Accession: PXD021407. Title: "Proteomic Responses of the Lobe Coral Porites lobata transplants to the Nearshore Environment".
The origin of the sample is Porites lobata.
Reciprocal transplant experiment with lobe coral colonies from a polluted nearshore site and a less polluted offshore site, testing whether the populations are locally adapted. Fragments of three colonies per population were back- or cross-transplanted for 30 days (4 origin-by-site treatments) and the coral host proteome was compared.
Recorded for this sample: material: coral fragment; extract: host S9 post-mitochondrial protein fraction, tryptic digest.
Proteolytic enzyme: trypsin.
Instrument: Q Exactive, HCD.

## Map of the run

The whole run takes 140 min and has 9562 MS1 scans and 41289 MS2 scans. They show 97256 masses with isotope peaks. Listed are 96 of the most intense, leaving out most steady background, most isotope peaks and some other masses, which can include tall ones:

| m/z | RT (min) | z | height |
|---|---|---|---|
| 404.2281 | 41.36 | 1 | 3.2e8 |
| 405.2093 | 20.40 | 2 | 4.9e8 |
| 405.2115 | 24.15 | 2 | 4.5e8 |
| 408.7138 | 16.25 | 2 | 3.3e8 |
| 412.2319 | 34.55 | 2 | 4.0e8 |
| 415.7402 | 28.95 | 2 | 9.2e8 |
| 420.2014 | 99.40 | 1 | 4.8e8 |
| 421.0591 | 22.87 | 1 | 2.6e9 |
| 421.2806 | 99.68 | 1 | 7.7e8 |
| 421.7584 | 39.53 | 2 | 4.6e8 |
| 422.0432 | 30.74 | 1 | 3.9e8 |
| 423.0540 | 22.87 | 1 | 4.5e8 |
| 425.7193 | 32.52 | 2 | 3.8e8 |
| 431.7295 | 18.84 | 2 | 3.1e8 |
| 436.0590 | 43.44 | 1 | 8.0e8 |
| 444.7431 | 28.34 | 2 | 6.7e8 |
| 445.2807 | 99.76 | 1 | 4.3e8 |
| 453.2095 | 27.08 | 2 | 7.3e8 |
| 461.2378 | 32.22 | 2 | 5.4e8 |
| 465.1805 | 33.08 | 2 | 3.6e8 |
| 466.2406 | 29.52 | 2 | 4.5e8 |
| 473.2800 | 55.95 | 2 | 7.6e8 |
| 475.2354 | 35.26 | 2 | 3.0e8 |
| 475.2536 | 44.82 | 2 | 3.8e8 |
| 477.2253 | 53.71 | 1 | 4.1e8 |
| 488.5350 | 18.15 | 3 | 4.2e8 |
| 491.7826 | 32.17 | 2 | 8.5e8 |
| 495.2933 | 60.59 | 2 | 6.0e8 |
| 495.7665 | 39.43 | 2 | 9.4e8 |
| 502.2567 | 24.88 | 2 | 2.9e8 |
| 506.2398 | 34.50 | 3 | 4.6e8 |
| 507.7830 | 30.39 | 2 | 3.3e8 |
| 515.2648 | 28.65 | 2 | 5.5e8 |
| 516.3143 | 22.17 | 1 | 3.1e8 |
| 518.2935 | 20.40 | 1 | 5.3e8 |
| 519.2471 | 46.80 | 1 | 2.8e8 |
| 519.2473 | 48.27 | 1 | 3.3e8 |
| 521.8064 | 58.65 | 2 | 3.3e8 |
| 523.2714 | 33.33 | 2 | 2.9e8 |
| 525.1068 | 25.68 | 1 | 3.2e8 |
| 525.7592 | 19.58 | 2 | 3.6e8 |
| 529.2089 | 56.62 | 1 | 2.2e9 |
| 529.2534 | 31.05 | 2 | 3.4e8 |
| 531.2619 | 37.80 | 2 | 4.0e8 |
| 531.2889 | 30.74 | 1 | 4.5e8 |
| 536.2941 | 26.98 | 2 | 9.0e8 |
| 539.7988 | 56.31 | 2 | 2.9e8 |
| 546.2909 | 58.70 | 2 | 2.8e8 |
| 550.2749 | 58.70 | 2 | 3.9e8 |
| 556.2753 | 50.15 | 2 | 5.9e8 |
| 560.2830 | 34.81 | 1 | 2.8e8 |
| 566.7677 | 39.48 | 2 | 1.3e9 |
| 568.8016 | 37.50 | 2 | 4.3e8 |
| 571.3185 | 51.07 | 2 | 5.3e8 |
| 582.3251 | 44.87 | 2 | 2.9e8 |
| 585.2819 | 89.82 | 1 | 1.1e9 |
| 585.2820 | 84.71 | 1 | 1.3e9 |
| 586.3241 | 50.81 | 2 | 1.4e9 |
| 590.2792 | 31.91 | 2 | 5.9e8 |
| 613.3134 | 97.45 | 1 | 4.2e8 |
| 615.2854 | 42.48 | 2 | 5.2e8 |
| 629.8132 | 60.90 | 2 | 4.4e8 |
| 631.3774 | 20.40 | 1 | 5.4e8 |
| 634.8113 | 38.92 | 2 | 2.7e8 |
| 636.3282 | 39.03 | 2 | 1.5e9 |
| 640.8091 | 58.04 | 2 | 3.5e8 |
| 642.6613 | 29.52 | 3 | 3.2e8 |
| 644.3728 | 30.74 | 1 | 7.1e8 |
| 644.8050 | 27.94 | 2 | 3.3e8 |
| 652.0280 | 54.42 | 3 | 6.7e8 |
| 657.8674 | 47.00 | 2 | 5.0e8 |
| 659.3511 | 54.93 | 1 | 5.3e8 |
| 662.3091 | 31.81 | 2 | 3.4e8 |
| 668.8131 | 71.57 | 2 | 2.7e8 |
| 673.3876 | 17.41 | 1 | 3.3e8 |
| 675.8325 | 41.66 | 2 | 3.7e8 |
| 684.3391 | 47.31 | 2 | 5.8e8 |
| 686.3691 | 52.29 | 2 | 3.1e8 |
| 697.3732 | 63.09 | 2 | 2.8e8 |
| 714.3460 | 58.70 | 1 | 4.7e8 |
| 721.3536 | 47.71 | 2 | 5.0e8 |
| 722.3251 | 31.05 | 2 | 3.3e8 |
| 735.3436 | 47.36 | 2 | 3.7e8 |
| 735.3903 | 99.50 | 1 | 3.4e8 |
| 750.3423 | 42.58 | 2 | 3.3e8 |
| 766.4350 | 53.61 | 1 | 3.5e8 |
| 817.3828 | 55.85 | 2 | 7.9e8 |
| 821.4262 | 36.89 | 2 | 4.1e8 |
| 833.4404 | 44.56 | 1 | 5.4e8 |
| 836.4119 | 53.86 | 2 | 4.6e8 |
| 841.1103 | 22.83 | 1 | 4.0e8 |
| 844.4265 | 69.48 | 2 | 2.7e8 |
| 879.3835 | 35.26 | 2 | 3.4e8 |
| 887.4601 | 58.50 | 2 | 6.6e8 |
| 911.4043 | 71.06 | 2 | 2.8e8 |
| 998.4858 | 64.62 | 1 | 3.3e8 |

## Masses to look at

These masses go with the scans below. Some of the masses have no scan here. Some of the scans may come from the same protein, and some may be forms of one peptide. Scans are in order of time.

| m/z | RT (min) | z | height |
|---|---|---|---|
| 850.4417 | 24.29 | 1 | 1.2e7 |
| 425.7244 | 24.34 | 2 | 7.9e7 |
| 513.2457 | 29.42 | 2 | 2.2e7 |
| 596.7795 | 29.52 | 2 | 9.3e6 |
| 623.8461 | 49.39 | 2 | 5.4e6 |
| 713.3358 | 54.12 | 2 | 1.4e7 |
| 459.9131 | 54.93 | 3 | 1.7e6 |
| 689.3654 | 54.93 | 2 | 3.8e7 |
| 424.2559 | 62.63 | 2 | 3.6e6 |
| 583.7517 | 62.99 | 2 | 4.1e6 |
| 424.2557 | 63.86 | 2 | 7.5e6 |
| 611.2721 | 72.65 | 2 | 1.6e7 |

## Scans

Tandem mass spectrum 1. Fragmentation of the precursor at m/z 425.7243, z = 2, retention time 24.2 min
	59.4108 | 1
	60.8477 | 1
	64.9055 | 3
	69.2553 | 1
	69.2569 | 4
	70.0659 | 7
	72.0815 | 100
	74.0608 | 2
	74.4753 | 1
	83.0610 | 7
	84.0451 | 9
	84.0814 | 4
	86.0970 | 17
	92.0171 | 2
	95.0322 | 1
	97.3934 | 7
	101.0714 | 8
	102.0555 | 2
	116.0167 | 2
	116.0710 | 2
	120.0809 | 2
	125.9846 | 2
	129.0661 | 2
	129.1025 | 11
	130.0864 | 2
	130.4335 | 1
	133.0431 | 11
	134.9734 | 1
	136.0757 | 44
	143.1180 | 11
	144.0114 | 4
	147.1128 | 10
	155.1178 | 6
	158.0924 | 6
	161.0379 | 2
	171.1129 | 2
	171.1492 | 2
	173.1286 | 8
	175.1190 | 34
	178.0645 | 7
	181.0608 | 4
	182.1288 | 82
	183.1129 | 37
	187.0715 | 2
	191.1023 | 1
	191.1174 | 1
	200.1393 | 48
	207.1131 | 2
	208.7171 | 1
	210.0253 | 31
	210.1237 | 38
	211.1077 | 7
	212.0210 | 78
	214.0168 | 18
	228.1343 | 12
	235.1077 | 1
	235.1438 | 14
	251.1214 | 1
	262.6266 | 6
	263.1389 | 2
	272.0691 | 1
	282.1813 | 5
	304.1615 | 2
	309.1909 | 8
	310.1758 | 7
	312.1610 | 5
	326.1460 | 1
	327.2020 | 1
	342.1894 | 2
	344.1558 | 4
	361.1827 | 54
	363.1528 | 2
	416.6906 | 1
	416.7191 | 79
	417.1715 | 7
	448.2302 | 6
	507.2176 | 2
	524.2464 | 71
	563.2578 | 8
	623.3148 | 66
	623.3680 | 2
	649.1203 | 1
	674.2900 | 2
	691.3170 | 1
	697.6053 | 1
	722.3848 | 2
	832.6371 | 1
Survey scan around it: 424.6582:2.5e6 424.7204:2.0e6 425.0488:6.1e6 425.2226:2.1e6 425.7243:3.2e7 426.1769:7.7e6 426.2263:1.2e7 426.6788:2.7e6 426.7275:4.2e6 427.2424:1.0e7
Fragment ions: 175.1190 is y1, 304.1615 is y2, 361.1827 is y3, 524.2464 is y4, 262.6266 is y4²⁺, 623.3148 is y5, 312.1610 is y5²⁺, 722.3848 is y6, 228.1343 is b2, 327.2020 is b3, 158.0924 is y1-NH3, 344.1558 is y3-NH3, 507.2176 is y4-NH3, 210.1237 is b2-H2O, 211.1077 is b2-NH3, 309.1909 is b3-H2O, 310.1758 is b3-NH3, 101.0714 is a1, 200.1393 is a2, 416.7191 is p-H2O²⁺, 187.0715 is int(GE), 235.1438 is int(VY-CO), 263.1389 is int(VY), 72.0815 is imm(V), 84.0451 is imm(E-H2O), 102.0555 is imm(E), 136.0757 is imm(Y)
Top candidate: QVVYGER
Match probability: 99%
From: EF-hand domain-containing protein (PLOB_00045306, A0ABN8PLS8)

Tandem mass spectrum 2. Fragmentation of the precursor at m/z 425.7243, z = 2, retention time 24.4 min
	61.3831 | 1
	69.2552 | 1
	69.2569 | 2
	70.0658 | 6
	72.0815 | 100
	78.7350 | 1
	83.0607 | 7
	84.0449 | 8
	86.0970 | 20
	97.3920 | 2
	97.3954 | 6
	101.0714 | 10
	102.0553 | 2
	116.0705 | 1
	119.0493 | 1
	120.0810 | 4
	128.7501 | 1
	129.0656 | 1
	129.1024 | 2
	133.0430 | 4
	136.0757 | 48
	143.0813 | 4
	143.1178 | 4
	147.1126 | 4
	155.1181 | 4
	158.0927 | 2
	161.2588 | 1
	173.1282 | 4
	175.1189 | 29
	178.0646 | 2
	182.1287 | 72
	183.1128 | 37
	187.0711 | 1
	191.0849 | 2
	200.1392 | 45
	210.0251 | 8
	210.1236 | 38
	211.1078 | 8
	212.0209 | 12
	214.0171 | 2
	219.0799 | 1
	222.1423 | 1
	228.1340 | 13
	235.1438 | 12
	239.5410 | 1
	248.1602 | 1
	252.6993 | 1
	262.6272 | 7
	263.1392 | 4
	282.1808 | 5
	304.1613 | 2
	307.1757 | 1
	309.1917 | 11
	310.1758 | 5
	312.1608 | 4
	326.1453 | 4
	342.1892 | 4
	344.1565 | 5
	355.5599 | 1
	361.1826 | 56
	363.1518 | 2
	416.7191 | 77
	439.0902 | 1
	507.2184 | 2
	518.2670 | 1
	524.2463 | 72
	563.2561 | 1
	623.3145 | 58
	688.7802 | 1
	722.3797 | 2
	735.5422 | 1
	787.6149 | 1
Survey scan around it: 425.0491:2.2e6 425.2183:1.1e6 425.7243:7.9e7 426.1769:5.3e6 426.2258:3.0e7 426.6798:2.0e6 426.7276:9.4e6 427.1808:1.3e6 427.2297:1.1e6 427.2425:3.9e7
Same precursor as scan 1 and at about the same time. Recurring here: that scan's y1, y2, y3, y4, y4²⁺, y5, y5²⁺ and y6.
Fragment ions: 175.1189 is y1, 304.1613 is y2, 361.1826 is y3, 524.2463 is y4, 262.6272 is y4²⁺, 623.3145 is y5, 312.1608 is y5²⁺, 722.3797 is y6, 228.1340 is b2, 158.0927 is y1-NH3, 344.1565 is y3-NH3, 507.2184 is y4-NH3, 210.1236 is b2-H2O, 211.1078 is b2-NH3, 309.1917 is b3-H2O, 310.1758 is b3-NH3, 101.0714 is a1, 200.1392 is a2, 416.7191 is p-H2O²⁺, 187.0711 is int(GE), 235.1438 is int(VY-CO), 263.1392 is int(VY), 72.0815 is imm(V), 84.0449 is imm(E-H2O), 102.0553 is imm(E), 136.0757 is imm(Y)
Top candidate: QVVYGER
Match probability: 99%
From: EF-hand domain-containing protein (PLOB_00045306, A0ABN8PLS8)

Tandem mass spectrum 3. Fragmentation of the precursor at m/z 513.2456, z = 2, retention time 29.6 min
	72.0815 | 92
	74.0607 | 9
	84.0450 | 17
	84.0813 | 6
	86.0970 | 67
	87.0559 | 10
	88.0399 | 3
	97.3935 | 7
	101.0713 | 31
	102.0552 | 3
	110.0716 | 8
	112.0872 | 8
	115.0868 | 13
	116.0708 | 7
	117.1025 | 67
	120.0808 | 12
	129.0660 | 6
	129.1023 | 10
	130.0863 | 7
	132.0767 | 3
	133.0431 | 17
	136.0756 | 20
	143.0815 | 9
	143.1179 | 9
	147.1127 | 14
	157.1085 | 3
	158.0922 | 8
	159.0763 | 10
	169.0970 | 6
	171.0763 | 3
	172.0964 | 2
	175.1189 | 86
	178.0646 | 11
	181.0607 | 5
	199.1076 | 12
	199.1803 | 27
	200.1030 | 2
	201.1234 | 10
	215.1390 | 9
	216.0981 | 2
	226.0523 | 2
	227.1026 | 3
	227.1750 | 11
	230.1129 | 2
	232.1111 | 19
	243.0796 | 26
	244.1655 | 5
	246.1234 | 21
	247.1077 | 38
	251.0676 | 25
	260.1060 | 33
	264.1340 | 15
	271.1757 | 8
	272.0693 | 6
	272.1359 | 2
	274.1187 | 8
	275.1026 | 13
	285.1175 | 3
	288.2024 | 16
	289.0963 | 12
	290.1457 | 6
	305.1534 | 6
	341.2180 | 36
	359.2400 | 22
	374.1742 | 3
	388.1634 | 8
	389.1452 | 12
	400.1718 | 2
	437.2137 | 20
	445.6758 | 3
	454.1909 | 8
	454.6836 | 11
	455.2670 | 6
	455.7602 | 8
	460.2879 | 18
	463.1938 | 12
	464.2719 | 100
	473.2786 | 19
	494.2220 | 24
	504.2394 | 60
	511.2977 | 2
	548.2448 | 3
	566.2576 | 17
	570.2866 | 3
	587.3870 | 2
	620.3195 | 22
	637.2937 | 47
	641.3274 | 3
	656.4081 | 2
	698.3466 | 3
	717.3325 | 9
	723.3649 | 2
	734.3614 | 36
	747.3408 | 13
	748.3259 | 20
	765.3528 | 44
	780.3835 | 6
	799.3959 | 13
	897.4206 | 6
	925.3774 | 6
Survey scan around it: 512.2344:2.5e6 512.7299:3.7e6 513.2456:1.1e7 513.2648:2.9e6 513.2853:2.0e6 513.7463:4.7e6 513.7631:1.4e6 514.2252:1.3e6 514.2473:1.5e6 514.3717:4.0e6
Fragment ions: 175.1189 is y1, 288.2024 is y2, 359.2400 is y3, 460.2879 is y4, 620.3195 is y5, 734.3614 is y6, 897.4206 is y7, 157.1085 is y1-H2O, 158.0922 is y1-NH3, 271.1757 is y2-NH3, 717.3325 is y6-NH3, 274.1187 is b2-H2O, 275.1026 is b2-NH3, 388.1634 is b3-H2O, 389.1452 is b3-NH3, 101.0713 is a1, 264.1340 is a2, 504.2394 is p-H2O²⁺, 74.0607 is imm(T), 84.0450 is imm(Q-NH3), 86.0970 is imm(L/I), 87.0559 is imm(N), 112.0872 is imm(R-NH3), 133.0431 is imm(C(cam)), 136.0756 is imm(Y)
Top candidate: QYNC(cam)TALR
Match probability: 99%
From: EF-hand domain-containing protein (PLOB_00045306, A0ABN8PLS8)

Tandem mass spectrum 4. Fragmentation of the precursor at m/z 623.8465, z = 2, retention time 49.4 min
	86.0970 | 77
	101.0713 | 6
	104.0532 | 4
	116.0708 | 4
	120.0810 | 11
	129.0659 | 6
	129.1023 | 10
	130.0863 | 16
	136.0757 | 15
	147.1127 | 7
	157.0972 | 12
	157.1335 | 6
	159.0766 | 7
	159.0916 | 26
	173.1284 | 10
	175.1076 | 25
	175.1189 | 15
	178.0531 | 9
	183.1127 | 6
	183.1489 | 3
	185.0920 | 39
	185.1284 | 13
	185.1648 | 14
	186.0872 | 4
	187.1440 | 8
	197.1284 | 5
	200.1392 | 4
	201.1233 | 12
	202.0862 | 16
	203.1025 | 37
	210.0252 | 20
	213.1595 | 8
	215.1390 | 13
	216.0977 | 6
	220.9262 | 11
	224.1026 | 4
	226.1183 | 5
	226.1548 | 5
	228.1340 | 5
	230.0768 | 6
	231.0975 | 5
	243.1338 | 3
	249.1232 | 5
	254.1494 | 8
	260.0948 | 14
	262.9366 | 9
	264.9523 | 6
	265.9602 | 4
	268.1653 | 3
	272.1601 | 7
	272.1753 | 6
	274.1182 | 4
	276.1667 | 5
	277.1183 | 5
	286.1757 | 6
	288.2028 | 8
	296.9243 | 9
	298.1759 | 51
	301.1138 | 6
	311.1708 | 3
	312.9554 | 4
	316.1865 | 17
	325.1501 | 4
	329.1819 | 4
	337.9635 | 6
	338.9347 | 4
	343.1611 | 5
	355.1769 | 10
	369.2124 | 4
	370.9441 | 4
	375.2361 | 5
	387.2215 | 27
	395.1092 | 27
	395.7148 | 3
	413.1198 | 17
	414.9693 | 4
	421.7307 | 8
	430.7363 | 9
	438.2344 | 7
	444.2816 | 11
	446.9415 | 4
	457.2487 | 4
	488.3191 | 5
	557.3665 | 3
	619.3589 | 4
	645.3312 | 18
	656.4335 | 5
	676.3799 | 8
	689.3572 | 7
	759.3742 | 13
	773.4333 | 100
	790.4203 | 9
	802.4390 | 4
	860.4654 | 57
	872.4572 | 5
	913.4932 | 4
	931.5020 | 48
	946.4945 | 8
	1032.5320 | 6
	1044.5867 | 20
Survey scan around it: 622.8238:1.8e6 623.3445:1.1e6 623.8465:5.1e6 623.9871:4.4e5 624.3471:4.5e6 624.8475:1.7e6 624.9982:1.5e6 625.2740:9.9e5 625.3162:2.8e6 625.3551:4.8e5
Fragment ions: 175.1189 is y1, 276.1667 is y2, 375.2361 is y3, 488.3191 is y4, 619.3589 is y5, 676.3799 is y6, 773.4333 is y7, 860.4654 is y8, 430.7363 is y8²⁺, 931.5020 is y9, 1044.5867 is y10, 203.1025 is b2, 316.1865 is b3, 387.2215 is b4, 759.3742 is b8, 872.4572 is b9, 421.7307 is y8-H2O²⁺, 913.4932 is y9-H2O, 457.2487 is y9-H2O²⁺, 185.0920 is b2-H2O, 298.1759 is b3-H2O, 369.2124 is b4-H2O, 175.1076 is a2, 157.1335 is int(LA-CO), 159.0766 is int(AS), 173.1284 is int(VT-CO), 183.1127 is int(VT-H2O), 185.1284 is int(LA), 185.1648 is int(IV-CO), 187.1440 is int(TL-CO), 197.1284 is int(TL-H2O), 201.1233 is int(VT), 213.1595 is int(IV), 215.1390 is int(TL), 254.1494 is int(LAS-H2O), 268.1653 is int(TLA-H2O), 272.1601 is int(LAS), 286.1757 is int(TLA), 86.0970 is imm(L/I), 104.0532 is imm(M)
Top candidate: TTLASPGMIVTR
Match probability: 99%
From: EF-hand domain-containing protein (PLOB_00045306, A0ABN8PLS8)

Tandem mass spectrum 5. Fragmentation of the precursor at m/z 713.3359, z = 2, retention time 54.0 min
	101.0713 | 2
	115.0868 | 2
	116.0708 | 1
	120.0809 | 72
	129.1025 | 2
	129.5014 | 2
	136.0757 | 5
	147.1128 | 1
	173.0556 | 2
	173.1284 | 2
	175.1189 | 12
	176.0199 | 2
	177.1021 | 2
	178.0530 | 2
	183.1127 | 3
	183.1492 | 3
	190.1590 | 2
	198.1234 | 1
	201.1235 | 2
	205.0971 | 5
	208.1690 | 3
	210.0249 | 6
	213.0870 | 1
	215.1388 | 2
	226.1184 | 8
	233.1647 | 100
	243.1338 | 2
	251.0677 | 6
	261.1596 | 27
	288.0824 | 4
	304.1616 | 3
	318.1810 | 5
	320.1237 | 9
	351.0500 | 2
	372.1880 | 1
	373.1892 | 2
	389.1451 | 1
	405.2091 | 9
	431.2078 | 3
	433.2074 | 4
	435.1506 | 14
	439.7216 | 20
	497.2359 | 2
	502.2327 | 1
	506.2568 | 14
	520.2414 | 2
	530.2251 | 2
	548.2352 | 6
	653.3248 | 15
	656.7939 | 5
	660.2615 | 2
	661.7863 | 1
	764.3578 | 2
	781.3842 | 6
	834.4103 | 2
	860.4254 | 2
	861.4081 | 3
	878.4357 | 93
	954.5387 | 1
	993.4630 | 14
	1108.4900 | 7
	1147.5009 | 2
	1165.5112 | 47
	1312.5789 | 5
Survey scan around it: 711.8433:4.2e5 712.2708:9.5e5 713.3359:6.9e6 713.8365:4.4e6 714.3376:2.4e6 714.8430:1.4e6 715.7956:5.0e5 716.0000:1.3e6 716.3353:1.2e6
Fragment ions: 175.1189 is y1, 304.1616 is y2, 405.2091 is y3, 506.2568 is y4, 653.3248 is y5, 781.3842 is y6, 878.4357 is y7, 439.7216 is y7²⁺, 993.4630 is y8, 497.2359 is y8²⁺, 1108.4900 is y9, 1165.5112 is y10, 1312.5789 is y11, 656.7939 is y11²⁺, 261.1596 is b2, 318.1810 is b3, 433.2074 is b4, 548.2352 is b5, 764.3578 is y6-NH3, 860.4254 is y7-H2O, 861.4081 is y7-NH3, 431.2078 is y7-NH3²⁺, 1147.5009 is y10-H2O, 530.2251 is b5-H2O, 233.1647 is a2, 520.2414 is a5, 173.0556 is int(GD), 177.1021 is int(FG-CO), 198.1234 is int(PQ-CO), 205.0971 is int(FG), 213.0870 is int(DP), 226.1184 is int(PQ), 288.0824 is int(GDD), 320.1237 is int(FGD), 373.1892 is int(PQF), 435.1506 is int(FGDD), 101.0713 is imm(Q), 120.0809 is imm(F)
Top candidate: LFGDDPQFTTER
Match probability: 99%
From: EF-hand domain-containing protein (PLOB_00045306, A0ABN8PLS8)

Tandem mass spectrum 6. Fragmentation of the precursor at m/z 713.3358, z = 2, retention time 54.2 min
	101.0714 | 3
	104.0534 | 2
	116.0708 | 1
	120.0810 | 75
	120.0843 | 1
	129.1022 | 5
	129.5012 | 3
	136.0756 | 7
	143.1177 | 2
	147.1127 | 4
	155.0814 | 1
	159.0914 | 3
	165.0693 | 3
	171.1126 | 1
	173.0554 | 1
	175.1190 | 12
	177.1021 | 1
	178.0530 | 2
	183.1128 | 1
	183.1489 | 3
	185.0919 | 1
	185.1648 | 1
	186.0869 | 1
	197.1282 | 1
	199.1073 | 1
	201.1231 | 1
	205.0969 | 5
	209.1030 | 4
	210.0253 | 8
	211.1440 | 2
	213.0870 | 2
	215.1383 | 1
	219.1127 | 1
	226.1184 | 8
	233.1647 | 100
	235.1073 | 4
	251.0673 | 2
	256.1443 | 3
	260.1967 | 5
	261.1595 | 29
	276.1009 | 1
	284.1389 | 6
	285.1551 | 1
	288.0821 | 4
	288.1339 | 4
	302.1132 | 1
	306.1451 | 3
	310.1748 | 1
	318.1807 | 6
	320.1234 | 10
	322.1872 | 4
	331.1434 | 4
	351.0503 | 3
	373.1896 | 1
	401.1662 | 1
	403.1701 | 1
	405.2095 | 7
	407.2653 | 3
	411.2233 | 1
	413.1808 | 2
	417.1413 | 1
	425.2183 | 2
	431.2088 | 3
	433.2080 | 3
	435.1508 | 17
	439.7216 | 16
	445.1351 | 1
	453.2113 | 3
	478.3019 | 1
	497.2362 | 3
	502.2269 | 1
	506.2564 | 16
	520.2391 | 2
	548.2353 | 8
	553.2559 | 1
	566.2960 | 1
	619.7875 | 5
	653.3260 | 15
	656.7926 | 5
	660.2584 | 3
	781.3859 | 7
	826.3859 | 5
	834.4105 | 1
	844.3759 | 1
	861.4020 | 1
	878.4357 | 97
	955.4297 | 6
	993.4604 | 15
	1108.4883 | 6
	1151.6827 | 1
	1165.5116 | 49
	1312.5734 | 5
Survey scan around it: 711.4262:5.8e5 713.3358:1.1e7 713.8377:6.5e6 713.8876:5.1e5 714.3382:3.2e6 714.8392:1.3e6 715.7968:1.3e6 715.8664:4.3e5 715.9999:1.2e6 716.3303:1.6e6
The same precursor as scan 5 and at about the same time. Shared peaks include that scan's y7, y7²⁺, y8, y8²⁺, y9, y10, y11 and y11²⁺.
Fragment ions: 175.1190 is y1, 405.2095 is y3, 506.2564 is y4, 653.3260 is y5, 781.3859 is y6, 878.4357 is y7, 439.7216 is y7²⁺, 993.4604 is y8, 497.2362 is y8²⁺, 1108.4883 is y9, 1165.5116 is y10, 1312.5734 is y11, 656.7926 is y11²⁺, 261.1595 is b2, 318.1807 is b3, 433.2080 is b4, 548.2353 is b5, 861.4020 is y7-NH3, 431.2088 is y7-NH3²⁺, 233.1647 is a2, 520.2391 is a5, 173.0554 is int(GD), 177.1021 is int(FG-CO), 185.0919 is int(DP-CO), 205.0969 is int(FG), 213.0870 is int(DP), 226.1184 is int(PQ), 288.0821 is int(GDD), 320.1234 is int(FGD), 373.1896 is int(PQF), 435.1508 is int(FGDD), 101.0714 is imm(Q), 120.0810 is imm(F)
Top candidate: LFGDDPQFTTER
Match probability: 99%
From: EF-hand domain-containing protein (PLOB_00045306, A0ABN8PLS8)

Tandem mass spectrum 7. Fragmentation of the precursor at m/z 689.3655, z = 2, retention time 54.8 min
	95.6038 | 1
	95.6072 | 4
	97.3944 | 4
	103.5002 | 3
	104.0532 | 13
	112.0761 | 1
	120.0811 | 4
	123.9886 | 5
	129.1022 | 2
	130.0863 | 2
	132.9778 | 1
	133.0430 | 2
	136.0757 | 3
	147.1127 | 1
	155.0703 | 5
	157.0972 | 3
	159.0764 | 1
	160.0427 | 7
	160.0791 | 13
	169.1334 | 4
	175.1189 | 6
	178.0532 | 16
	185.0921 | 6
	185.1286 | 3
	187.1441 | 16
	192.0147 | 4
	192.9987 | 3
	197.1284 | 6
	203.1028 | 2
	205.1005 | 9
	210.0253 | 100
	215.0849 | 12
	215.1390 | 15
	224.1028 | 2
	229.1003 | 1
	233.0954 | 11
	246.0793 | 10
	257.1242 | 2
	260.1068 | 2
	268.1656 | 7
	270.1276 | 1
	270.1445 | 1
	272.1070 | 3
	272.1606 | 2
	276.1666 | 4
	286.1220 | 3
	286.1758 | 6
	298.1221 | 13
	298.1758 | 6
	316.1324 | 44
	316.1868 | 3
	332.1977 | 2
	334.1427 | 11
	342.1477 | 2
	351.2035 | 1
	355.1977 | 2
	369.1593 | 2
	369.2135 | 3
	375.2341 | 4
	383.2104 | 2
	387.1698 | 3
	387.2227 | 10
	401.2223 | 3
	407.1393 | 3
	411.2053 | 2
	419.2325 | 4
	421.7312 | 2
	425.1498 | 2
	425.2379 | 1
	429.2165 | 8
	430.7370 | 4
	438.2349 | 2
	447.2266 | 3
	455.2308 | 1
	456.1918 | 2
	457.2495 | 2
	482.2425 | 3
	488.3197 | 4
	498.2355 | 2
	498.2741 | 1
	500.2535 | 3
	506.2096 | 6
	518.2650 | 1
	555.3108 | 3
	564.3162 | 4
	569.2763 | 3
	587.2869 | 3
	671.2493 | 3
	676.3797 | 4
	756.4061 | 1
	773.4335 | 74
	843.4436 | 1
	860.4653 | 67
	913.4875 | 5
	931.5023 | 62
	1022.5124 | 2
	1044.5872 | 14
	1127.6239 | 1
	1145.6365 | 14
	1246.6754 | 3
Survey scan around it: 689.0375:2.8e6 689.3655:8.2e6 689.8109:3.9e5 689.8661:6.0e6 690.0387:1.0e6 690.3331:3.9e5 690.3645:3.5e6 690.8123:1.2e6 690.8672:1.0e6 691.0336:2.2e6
Relative to scan 4, the neutral mass is about 131.04 Da heavier. The peaks in common include that scan's y3, y4, y6, y7, y8, y8²⁺, y9 and y10. Shifted by that mass: scan 4's b2 to 334.1427 (b3 here), b3 to 447.2266 (b4 here), b4 to 518.2650 (b5 here).
Fragment ions: 175.1189 is y1, 276.1666 is y2, 375.2341 is y3, 488.3197 is y4, 676.3797 is y6, 773.4335 is y7, 387.2227 is y7²⁺, 860.4653 is y8, 430.7370 is y8²⁺, 931.5023 is y9, 1044.5872 is y10, 1145.6365 is y11, 1246.6754 is y12, 233.0954 is b2, 334.1427 is b3, 447.2266 is b4, 518.2650 is b5, 756.4061 is y7-NH3, 843.4436 is y8-NH3, 421.7312 is y8-H2O²⁺, 913.4875 is y9-H2O, 457.2495 is y9-H2O²⁺, 1127.6239 is y11-H2O, 564.3162 is y11-H2O²⁺, 215.0849 is b2-H2O, 316.1324 is b3-H2O, 429.2165 is b4-H2O, 500.2535 is b5-H2O, 587.2869 is b6-H2O, 205.1005 is a2, 419.2325 is a4, 157.0972 is int(SP-CO), 159.0764 is int(AS), 185.0921 is int(SP), 185.1286 is int(LA), 187.1441 is int(TL-CO), 197.1284 is int(TL-H2O), 203.1028 is int(TT), 215.1390 is int(TL), 268.1656 is int(TLA-H2O), 272.1606 is int(LAS), 286.1220 is int(PGM), 286.1758 is int(TLA), 298.1758 is int(TTL-H2O), 316.1868 is int(TTL), 369.2135 is int(LASP), 401.2223 is int(GMIV), 498.2741 is int(PGMIV), 104.0532 is imm(M)
Top candidate: MTTLASPGMIVTR
Match probability: 99%
From: EF-hand domain-containing protein (PLOB_00045306, A0ABN8PLS8)

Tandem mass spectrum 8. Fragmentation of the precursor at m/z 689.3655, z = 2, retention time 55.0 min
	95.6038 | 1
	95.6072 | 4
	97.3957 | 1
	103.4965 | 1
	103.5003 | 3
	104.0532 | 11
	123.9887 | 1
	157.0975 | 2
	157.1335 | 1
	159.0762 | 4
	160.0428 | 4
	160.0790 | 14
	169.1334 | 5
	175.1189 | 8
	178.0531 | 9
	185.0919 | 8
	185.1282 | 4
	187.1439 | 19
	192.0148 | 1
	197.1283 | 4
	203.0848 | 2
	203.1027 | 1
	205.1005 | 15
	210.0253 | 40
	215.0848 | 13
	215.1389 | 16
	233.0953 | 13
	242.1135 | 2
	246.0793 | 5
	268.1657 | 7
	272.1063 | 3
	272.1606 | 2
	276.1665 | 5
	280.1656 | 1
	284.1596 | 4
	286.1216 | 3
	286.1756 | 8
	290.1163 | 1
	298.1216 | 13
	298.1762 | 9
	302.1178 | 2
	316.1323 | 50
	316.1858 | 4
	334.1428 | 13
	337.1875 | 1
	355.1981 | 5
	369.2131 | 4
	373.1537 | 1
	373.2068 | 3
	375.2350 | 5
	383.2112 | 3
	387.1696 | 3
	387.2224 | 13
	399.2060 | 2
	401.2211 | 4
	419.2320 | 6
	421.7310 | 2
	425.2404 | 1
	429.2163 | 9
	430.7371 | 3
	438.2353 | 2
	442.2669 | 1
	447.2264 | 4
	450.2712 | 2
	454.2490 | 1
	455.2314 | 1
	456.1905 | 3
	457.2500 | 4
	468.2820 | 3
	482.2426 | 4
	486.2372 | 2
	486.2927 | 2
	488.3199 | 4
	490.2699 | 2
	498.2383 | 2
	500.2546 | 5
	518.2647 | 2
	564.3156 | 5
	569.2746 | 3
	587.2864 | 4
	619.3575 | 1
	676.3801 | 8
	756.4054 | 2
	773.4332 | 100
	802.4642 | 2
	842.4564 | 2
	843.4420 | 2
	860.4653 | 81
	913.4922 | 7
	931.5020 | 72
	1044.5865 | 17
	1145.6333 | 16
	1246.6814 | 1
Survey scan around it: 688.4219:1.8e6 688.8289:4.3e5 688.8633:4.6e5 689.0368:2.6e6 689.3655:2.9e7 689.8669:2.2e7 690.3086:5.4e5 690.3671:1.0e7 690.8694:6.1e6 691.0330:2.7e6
Same precursor as scan 7 and at about the same time. Shared peaks include that scan's y7, y7²⁺, y8, y8²⁺, y9, y10, y11 and y12.
Fragment ions: 175.1189 is y1, 276.1665 is y2, 375.2350 is y3, 488.3199 is y4, 619.3575 is y5, 676.3801 is y6, 773.4332 is y7, 387.2224 is y7²⁺, 860.4653 is y8, 430.7371 is y8²⁺, 931.5020 is y9, 1044.5865 is y10, 1145.6333 is y11, 1246.6814 is y12, 233.0953 is b2, 334.1428 is b3, 447.2264 is b4, 518.2647 is b5, 756.4054 is y7-NH3, 842.4564 is y8-H2O, 843.4420 is y8-NH3, 421.7310 is y8-H2O²⁺, 913.4922 is y9-H2O, 457.2500 is y9-H2O²⁺, 564.3156 is y11-H2O²⁺, 215.0848 is b2-H2O, 316.1323 is b3-H2O, 429.2163 is b4-H2O, 500.2546 is b5-H2O, 587.2864 is b6-H2O, 205.1005 is a2, 419.2320 is a4, 490.2699 is a5, 157.0975 is int(SP-CO), 157.1335 is int(LA-CO), 159.0762 is int(AS), 185.0919 is int(SP), 185.1282 is int(LA), 187.1439 is int(TL-CO), 197.1283 is int(TL-H2O), 203.1027 is int(TT), 215.1389 is int(TL), 242.1135 is int(SPG), 268.1657 is int(TLA-H2O), 272.1606 is int(LAS), 286.1216 is int(PGM), 286.1756 is int(TLA), 298.1762 is int(TTL-H2O), 316.1858 is int(TTL), 369.2131 is int(LASP), 373.1537 is int(SPGM), 373.2068 is int(TLAS), 399.2060 is int(PGMI), 401.2211 is int(GMIV), 104.0532 is imm(M)
Top candidate: MTTLASPGMIVTR
Match probability: 99%
From: EF-hand domain-containing protein (PLOB_00045306, A0ABN8PLS8)

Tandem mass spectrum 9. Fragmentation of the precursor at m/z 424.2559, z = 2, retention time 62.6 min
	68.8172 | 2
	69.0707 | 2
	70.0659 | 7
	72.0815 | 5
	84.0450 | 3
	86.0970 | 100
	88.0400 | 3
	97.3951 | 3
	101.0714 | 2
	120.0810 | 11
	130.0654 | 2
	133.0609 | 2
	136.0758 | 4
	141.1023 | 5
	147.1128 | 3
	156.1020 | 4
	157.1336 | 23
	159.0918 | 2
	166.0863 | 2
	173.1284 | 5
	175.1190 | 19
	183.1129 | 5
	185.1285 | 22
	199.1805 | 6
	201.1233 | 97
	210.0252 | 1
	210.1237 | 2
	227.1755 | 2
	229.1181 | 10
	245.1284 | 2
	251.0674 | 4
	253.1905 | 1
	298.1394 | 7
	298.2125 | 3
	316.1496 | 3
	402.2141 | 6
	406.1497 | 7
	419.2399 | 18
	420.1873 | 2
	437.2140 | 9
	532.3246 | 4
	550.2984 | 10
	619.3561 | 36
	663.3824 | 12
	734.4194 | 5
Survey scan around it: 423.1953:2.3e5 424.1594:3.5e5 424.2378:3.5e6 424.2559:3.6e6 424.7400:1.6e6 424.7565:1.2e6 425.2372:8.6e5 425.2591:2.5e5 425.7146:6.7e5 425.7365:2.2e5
Fragment ions: 175.1190 is y1, 437.2140 is y3, 550.2984 is y4, 663.3824 is y5, 734.4194 is y6, 185.1285 is b2, 298.2125 is b3, 420.1873 is y3-NH3, 157.1336 is a2, 199.1805 is int(LL-CO), 227.1755 is int(LL), 86.0970 is imm(L/I), 88.0400 is imm(D), 120.0810 is imm(F)
Top candidate: LALLFDR
Match probability: 55%
Lower-ranked matches: IALLFDR (confidence 20%); LAILFDR (confidence 20%)
From: EF-hand domain-containing protein (PLOB_00045306, A0ABN8PLS8)

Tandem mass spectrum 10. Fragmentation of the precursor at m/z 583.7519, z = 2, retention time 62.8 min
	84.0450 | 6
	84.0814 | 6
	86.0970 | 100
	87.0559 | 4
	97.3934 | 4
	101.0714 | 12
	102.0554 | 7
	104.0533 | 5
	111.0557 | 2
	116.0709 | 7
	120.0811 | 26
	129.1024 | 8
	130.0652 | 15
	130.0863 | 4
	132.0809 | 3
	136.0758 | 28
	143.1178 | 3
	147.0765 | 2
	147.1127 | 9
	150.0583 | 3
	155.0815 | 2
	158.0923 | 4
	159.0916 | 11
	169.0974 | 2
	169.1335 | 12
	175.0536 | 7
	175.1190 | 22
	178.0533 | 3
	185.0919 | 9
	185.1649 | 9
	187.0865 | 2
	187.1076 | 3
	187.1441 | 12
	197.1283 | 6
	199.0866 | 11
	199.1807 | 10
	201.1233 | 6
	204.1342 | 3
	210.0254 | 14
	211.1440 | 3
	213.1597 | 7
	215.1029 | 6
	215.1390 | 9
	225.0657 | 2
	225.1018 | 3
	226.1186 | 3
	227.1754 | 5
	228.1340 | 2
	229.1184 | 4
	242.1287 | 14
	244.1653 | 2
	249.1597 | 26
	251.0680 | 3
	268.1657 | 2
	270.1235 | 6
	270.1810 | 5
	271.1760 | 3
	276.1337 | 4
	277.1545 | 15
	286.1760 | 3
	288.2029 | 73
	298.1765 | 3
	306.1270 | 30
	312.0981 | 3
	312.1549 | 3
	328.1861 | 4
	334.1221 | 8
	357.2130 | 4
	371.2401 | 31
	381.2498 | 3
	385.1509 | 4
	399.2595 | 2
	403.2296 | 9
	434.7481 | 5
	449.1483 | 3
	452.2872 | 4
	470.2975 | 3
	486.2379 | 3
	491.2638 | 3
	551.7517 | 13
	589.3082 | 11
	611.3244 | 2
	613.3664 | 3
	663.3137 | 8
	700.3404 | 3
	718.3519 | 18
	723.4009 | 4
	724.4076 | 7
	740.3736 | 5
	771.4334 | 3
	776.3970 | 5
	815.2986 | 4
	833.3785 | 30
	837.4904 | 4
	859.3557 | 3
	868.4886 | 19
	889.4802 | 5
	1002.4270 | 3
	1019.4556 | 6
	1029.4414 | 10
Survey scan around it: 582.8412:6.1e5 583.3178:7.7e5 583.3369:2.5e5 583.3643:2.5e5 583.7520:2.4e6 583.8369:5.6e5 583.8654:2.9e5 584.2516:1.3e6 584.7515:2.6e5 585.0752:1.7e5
Fragment ions: 175.1190 is y1, 288.2029 is y2, 403.2296 is y3, 589.3082 is y4, 718.3519 is y5, 833.3785 is y6, 1019.4556 is y7, 334.1221 is b2, 449.1483 is b3, 158.0923 is y1-NH3, 271.1760 is y2-NH3, 700.3404 is y5-H2O, 1002.4270 is y7-NH3, 270.1235 is b2-CH4SO, 385.1509 is b3-CH4SO, 815.2986 is b6-CH4SO, 306.1270 is a2, 551.7517 is p-CH4SO²⁺, 84.0450 is imm(E-H2O), 86.0970 is imm(L/I), 102.0554 is imm(E), 104.0533 is imm(M), 159.0916 is imm(W)
Top candidate: M(ox)WDEWDLR
Match probability: 99%
From: EF-hand domain-containing protein (PLOB_00045306, A0ABN8PLS8)

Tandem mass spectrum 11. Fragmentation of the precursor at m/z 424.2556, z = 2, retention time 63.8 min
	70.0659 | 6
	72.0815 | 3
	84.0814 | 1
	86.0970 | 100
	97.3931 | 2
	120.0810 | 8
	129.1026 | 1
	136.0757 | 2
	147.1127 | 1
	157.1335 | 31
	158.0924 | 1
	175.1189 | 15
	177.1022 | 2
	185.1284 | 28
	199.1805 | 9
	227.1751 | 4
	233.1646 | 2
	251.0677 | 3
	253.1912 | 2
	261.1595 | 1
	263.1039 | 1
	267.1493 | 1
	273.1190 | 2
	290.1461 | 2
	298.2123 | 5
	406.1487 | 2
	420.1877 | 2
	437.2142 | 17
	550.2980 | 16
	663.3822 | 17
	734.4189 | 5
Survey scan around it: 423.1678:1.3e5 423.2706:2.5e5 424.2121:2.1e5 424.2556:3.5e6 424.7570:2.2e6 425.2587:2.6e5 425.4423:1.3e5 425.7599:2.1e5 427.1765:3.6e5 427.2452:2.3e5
Fragment ions: 175.1189 is y1, 290.1461 is y2, 437.2142 is y3, 550.2980 is y4, 663.3822 is y5, 734.4189 is y6, 185.1284 is b2, 298.2123 is b3, 158.0924 is y1-NH3, 273.1190 is y2-NH3, 420.1877 is y3-NH3, 157.1335 is a2, 199.1805 is int(LL-CO), 227.1751 is int(LL), 233.1646 is int(LF-CO), 261.1595 is int(LF), 263.1039 is int(FD), 86.0970 is imm(L/I), 120.0810 is imm(F)
Top candidate: LALLFDR
Match probability: 55%
Lower-ranked matches: IALLFDR (confidence 20%); LAILFDR (confidence 20%)
From: EF-hand domain-containing protein (PLOB_00045306, A0ABN8PLS8)

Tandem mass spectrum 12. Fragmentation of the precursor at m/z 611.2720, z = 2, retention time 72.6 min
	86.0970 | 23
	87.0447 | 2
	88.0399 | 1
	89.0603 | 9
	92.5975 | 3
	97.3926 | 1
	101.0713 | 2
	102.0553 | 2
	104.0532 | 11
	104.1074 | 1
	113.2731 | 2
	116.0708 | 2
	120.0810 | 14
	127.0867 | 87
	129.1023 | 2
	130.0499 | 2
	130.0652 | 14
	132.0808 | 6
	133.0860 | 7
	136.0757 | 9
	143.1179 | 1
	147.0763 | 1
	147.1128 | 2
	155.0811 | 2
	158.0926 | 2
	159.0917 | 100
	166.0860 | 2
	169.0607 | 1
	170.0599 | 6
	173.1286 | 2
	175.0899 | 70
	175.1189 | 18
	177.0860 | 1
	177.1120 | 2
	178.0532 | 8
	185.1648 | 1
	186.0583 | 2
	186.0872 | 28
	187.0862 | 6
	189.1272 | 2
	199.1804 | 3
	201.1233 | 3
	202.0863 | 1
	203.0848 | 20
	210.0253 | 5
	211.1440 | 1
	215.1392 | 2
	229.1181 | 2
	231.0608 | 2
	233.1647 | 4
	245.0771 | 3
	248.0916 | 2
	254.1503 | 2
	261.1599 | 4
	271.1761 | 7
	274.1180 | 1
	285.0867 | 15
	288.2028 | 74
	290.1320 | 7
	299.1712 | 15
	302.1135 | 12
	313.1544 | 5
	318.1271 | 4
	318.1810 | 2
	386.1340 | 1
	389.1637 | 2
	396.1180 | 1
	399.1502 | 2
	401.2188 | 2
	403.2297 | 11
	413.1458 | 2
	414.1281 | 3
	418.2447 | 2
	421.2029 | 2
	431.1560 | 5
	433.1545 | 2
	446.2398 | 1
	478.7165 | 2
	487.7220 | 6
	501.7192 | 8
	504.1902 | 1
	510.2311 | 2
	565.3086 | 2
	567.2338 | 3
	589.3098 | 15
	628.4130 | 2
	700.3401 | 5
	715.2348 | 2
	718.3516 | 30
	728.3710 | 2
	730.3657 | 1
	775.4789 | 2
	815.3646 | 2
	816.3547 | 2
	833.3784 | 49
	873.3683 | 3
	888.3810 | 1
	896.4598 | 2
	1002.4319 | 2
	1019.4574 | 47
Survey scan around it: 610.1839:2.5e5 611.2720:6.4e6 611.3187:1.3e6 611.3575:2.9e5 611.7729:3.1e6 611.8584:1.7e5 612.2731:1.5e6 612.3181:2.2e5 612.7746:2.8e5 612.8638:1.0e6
Compared with scan 10, the neutral mass is about 55.04 Da heavier. Recurring here: scan 10's y1, y2, y3, y4, y5, y6 and y7. Moved by the same mass: that scan's b2 to 389.1637 (b3 here), b3 to 504.1902 (b4 here).
Fragment ions: 175.1189 is y1, 288.2028 is y2, 403.2297 is y3, 589.3098 is y4, 718.3516 is y5, 833.3784 is y6, 1019.4574 is y7, 510.2311 is y7²⁺, 203.0848 is b2, 389.1637 is b3, 504.1902 is b4, 158.0926 is y1-NH3, 271.1761 is y2-NH3, 700.3401 is y5-H2O, 815.3646 is y6-H2O, 816.3547 is y6-NH3, 1002.4319 is y7-NH3, 501.7192 is y7-NH3²⁺, 567.2338 is y8-NH3²⁺, 175.0899 is a2, 201.1233 is int(DL-CO), 229.1181 is int(DL), 245.0771 is int(DE), 274.1180 is int(WD-CO), 290.1320 is int(MW-CO), 302.1135 is int(WD), 318.1271 is int(MW), 413.1458 is int(WDE-H2O), 431.1560 is int(WDE), 433.1545 is int(MWD), 86.0970 is imm(L/I), 88.0399 is imm(D), 102.0553 is imm(E), 104.0532 is imm(M), 159.0917 is imm(W)
Top candidate: AMWDEWDLR
Match probability: 99%
From: EF-hand domain-containing protein (PLOB_00045306, A0ABN8PLS8)

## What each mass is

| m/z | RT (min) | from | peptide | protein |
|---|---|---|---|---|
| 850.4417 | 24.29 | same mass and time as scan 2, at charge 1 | QVVYGER | EF-hand domain-containing protein (A0ABN8PLS8) |
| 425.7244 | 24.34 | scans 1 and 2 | QVVYGER | EF-hand domain-containing protein (A0ABN8PLS8) |
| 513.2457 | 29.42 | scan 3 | QYNC(cam)TALR | EF-hand domain-containing protein (A0ABN8PLS8) |
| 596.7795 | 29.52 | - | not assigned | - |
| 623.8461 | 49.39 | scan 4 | TTLASPGMIVTR | EF-hand domain-containing protein (A0ABN8PLS8) |
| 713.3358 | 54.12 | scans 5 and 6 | LFGDDPQFTTER | EF-hand domain-containing protein (A0ABN8PLS8) |
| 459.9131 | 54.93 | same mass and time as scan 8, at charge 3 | MTTLASPGMIVTR | EF-hand domain-containing protein (A0ABN8PLS8) |
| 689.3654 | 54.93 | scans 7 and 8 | MTTLASPGMIVTR | EF-hand domain-containing protein (A0ABN8PLS8) |
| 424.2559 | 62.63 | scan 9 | LALLFDR (I or L uncertain) | EF-hand domain-containing protein (A0ABN8PLS8) |
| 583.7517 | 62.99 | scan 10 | M(ox)WDEWDLR | EF-hand domain-containing protein (A0ABN8PLS8) |
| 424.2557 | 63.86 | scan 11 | LALLFDR (I or L uncertain) | EF-hand domain-containing protein (A0ABN8PLS8) |
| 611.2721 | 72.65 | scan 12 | AMWDEWDLR | EF-hand domain-containing protein (A0ABN8PLS8) |

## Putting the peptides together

- Scans 1, 2, 3, 4, 5, 6, 7, 8, 9, 10, 11 and 12: 8 peptides of EF-hand domain-containing protein (PLOB_00045306, A0ABN8PLS8). These scans cover residues 309-316, 335-341, 373-385, 389-400, 426-432 and 464-472 of its 1122 residues.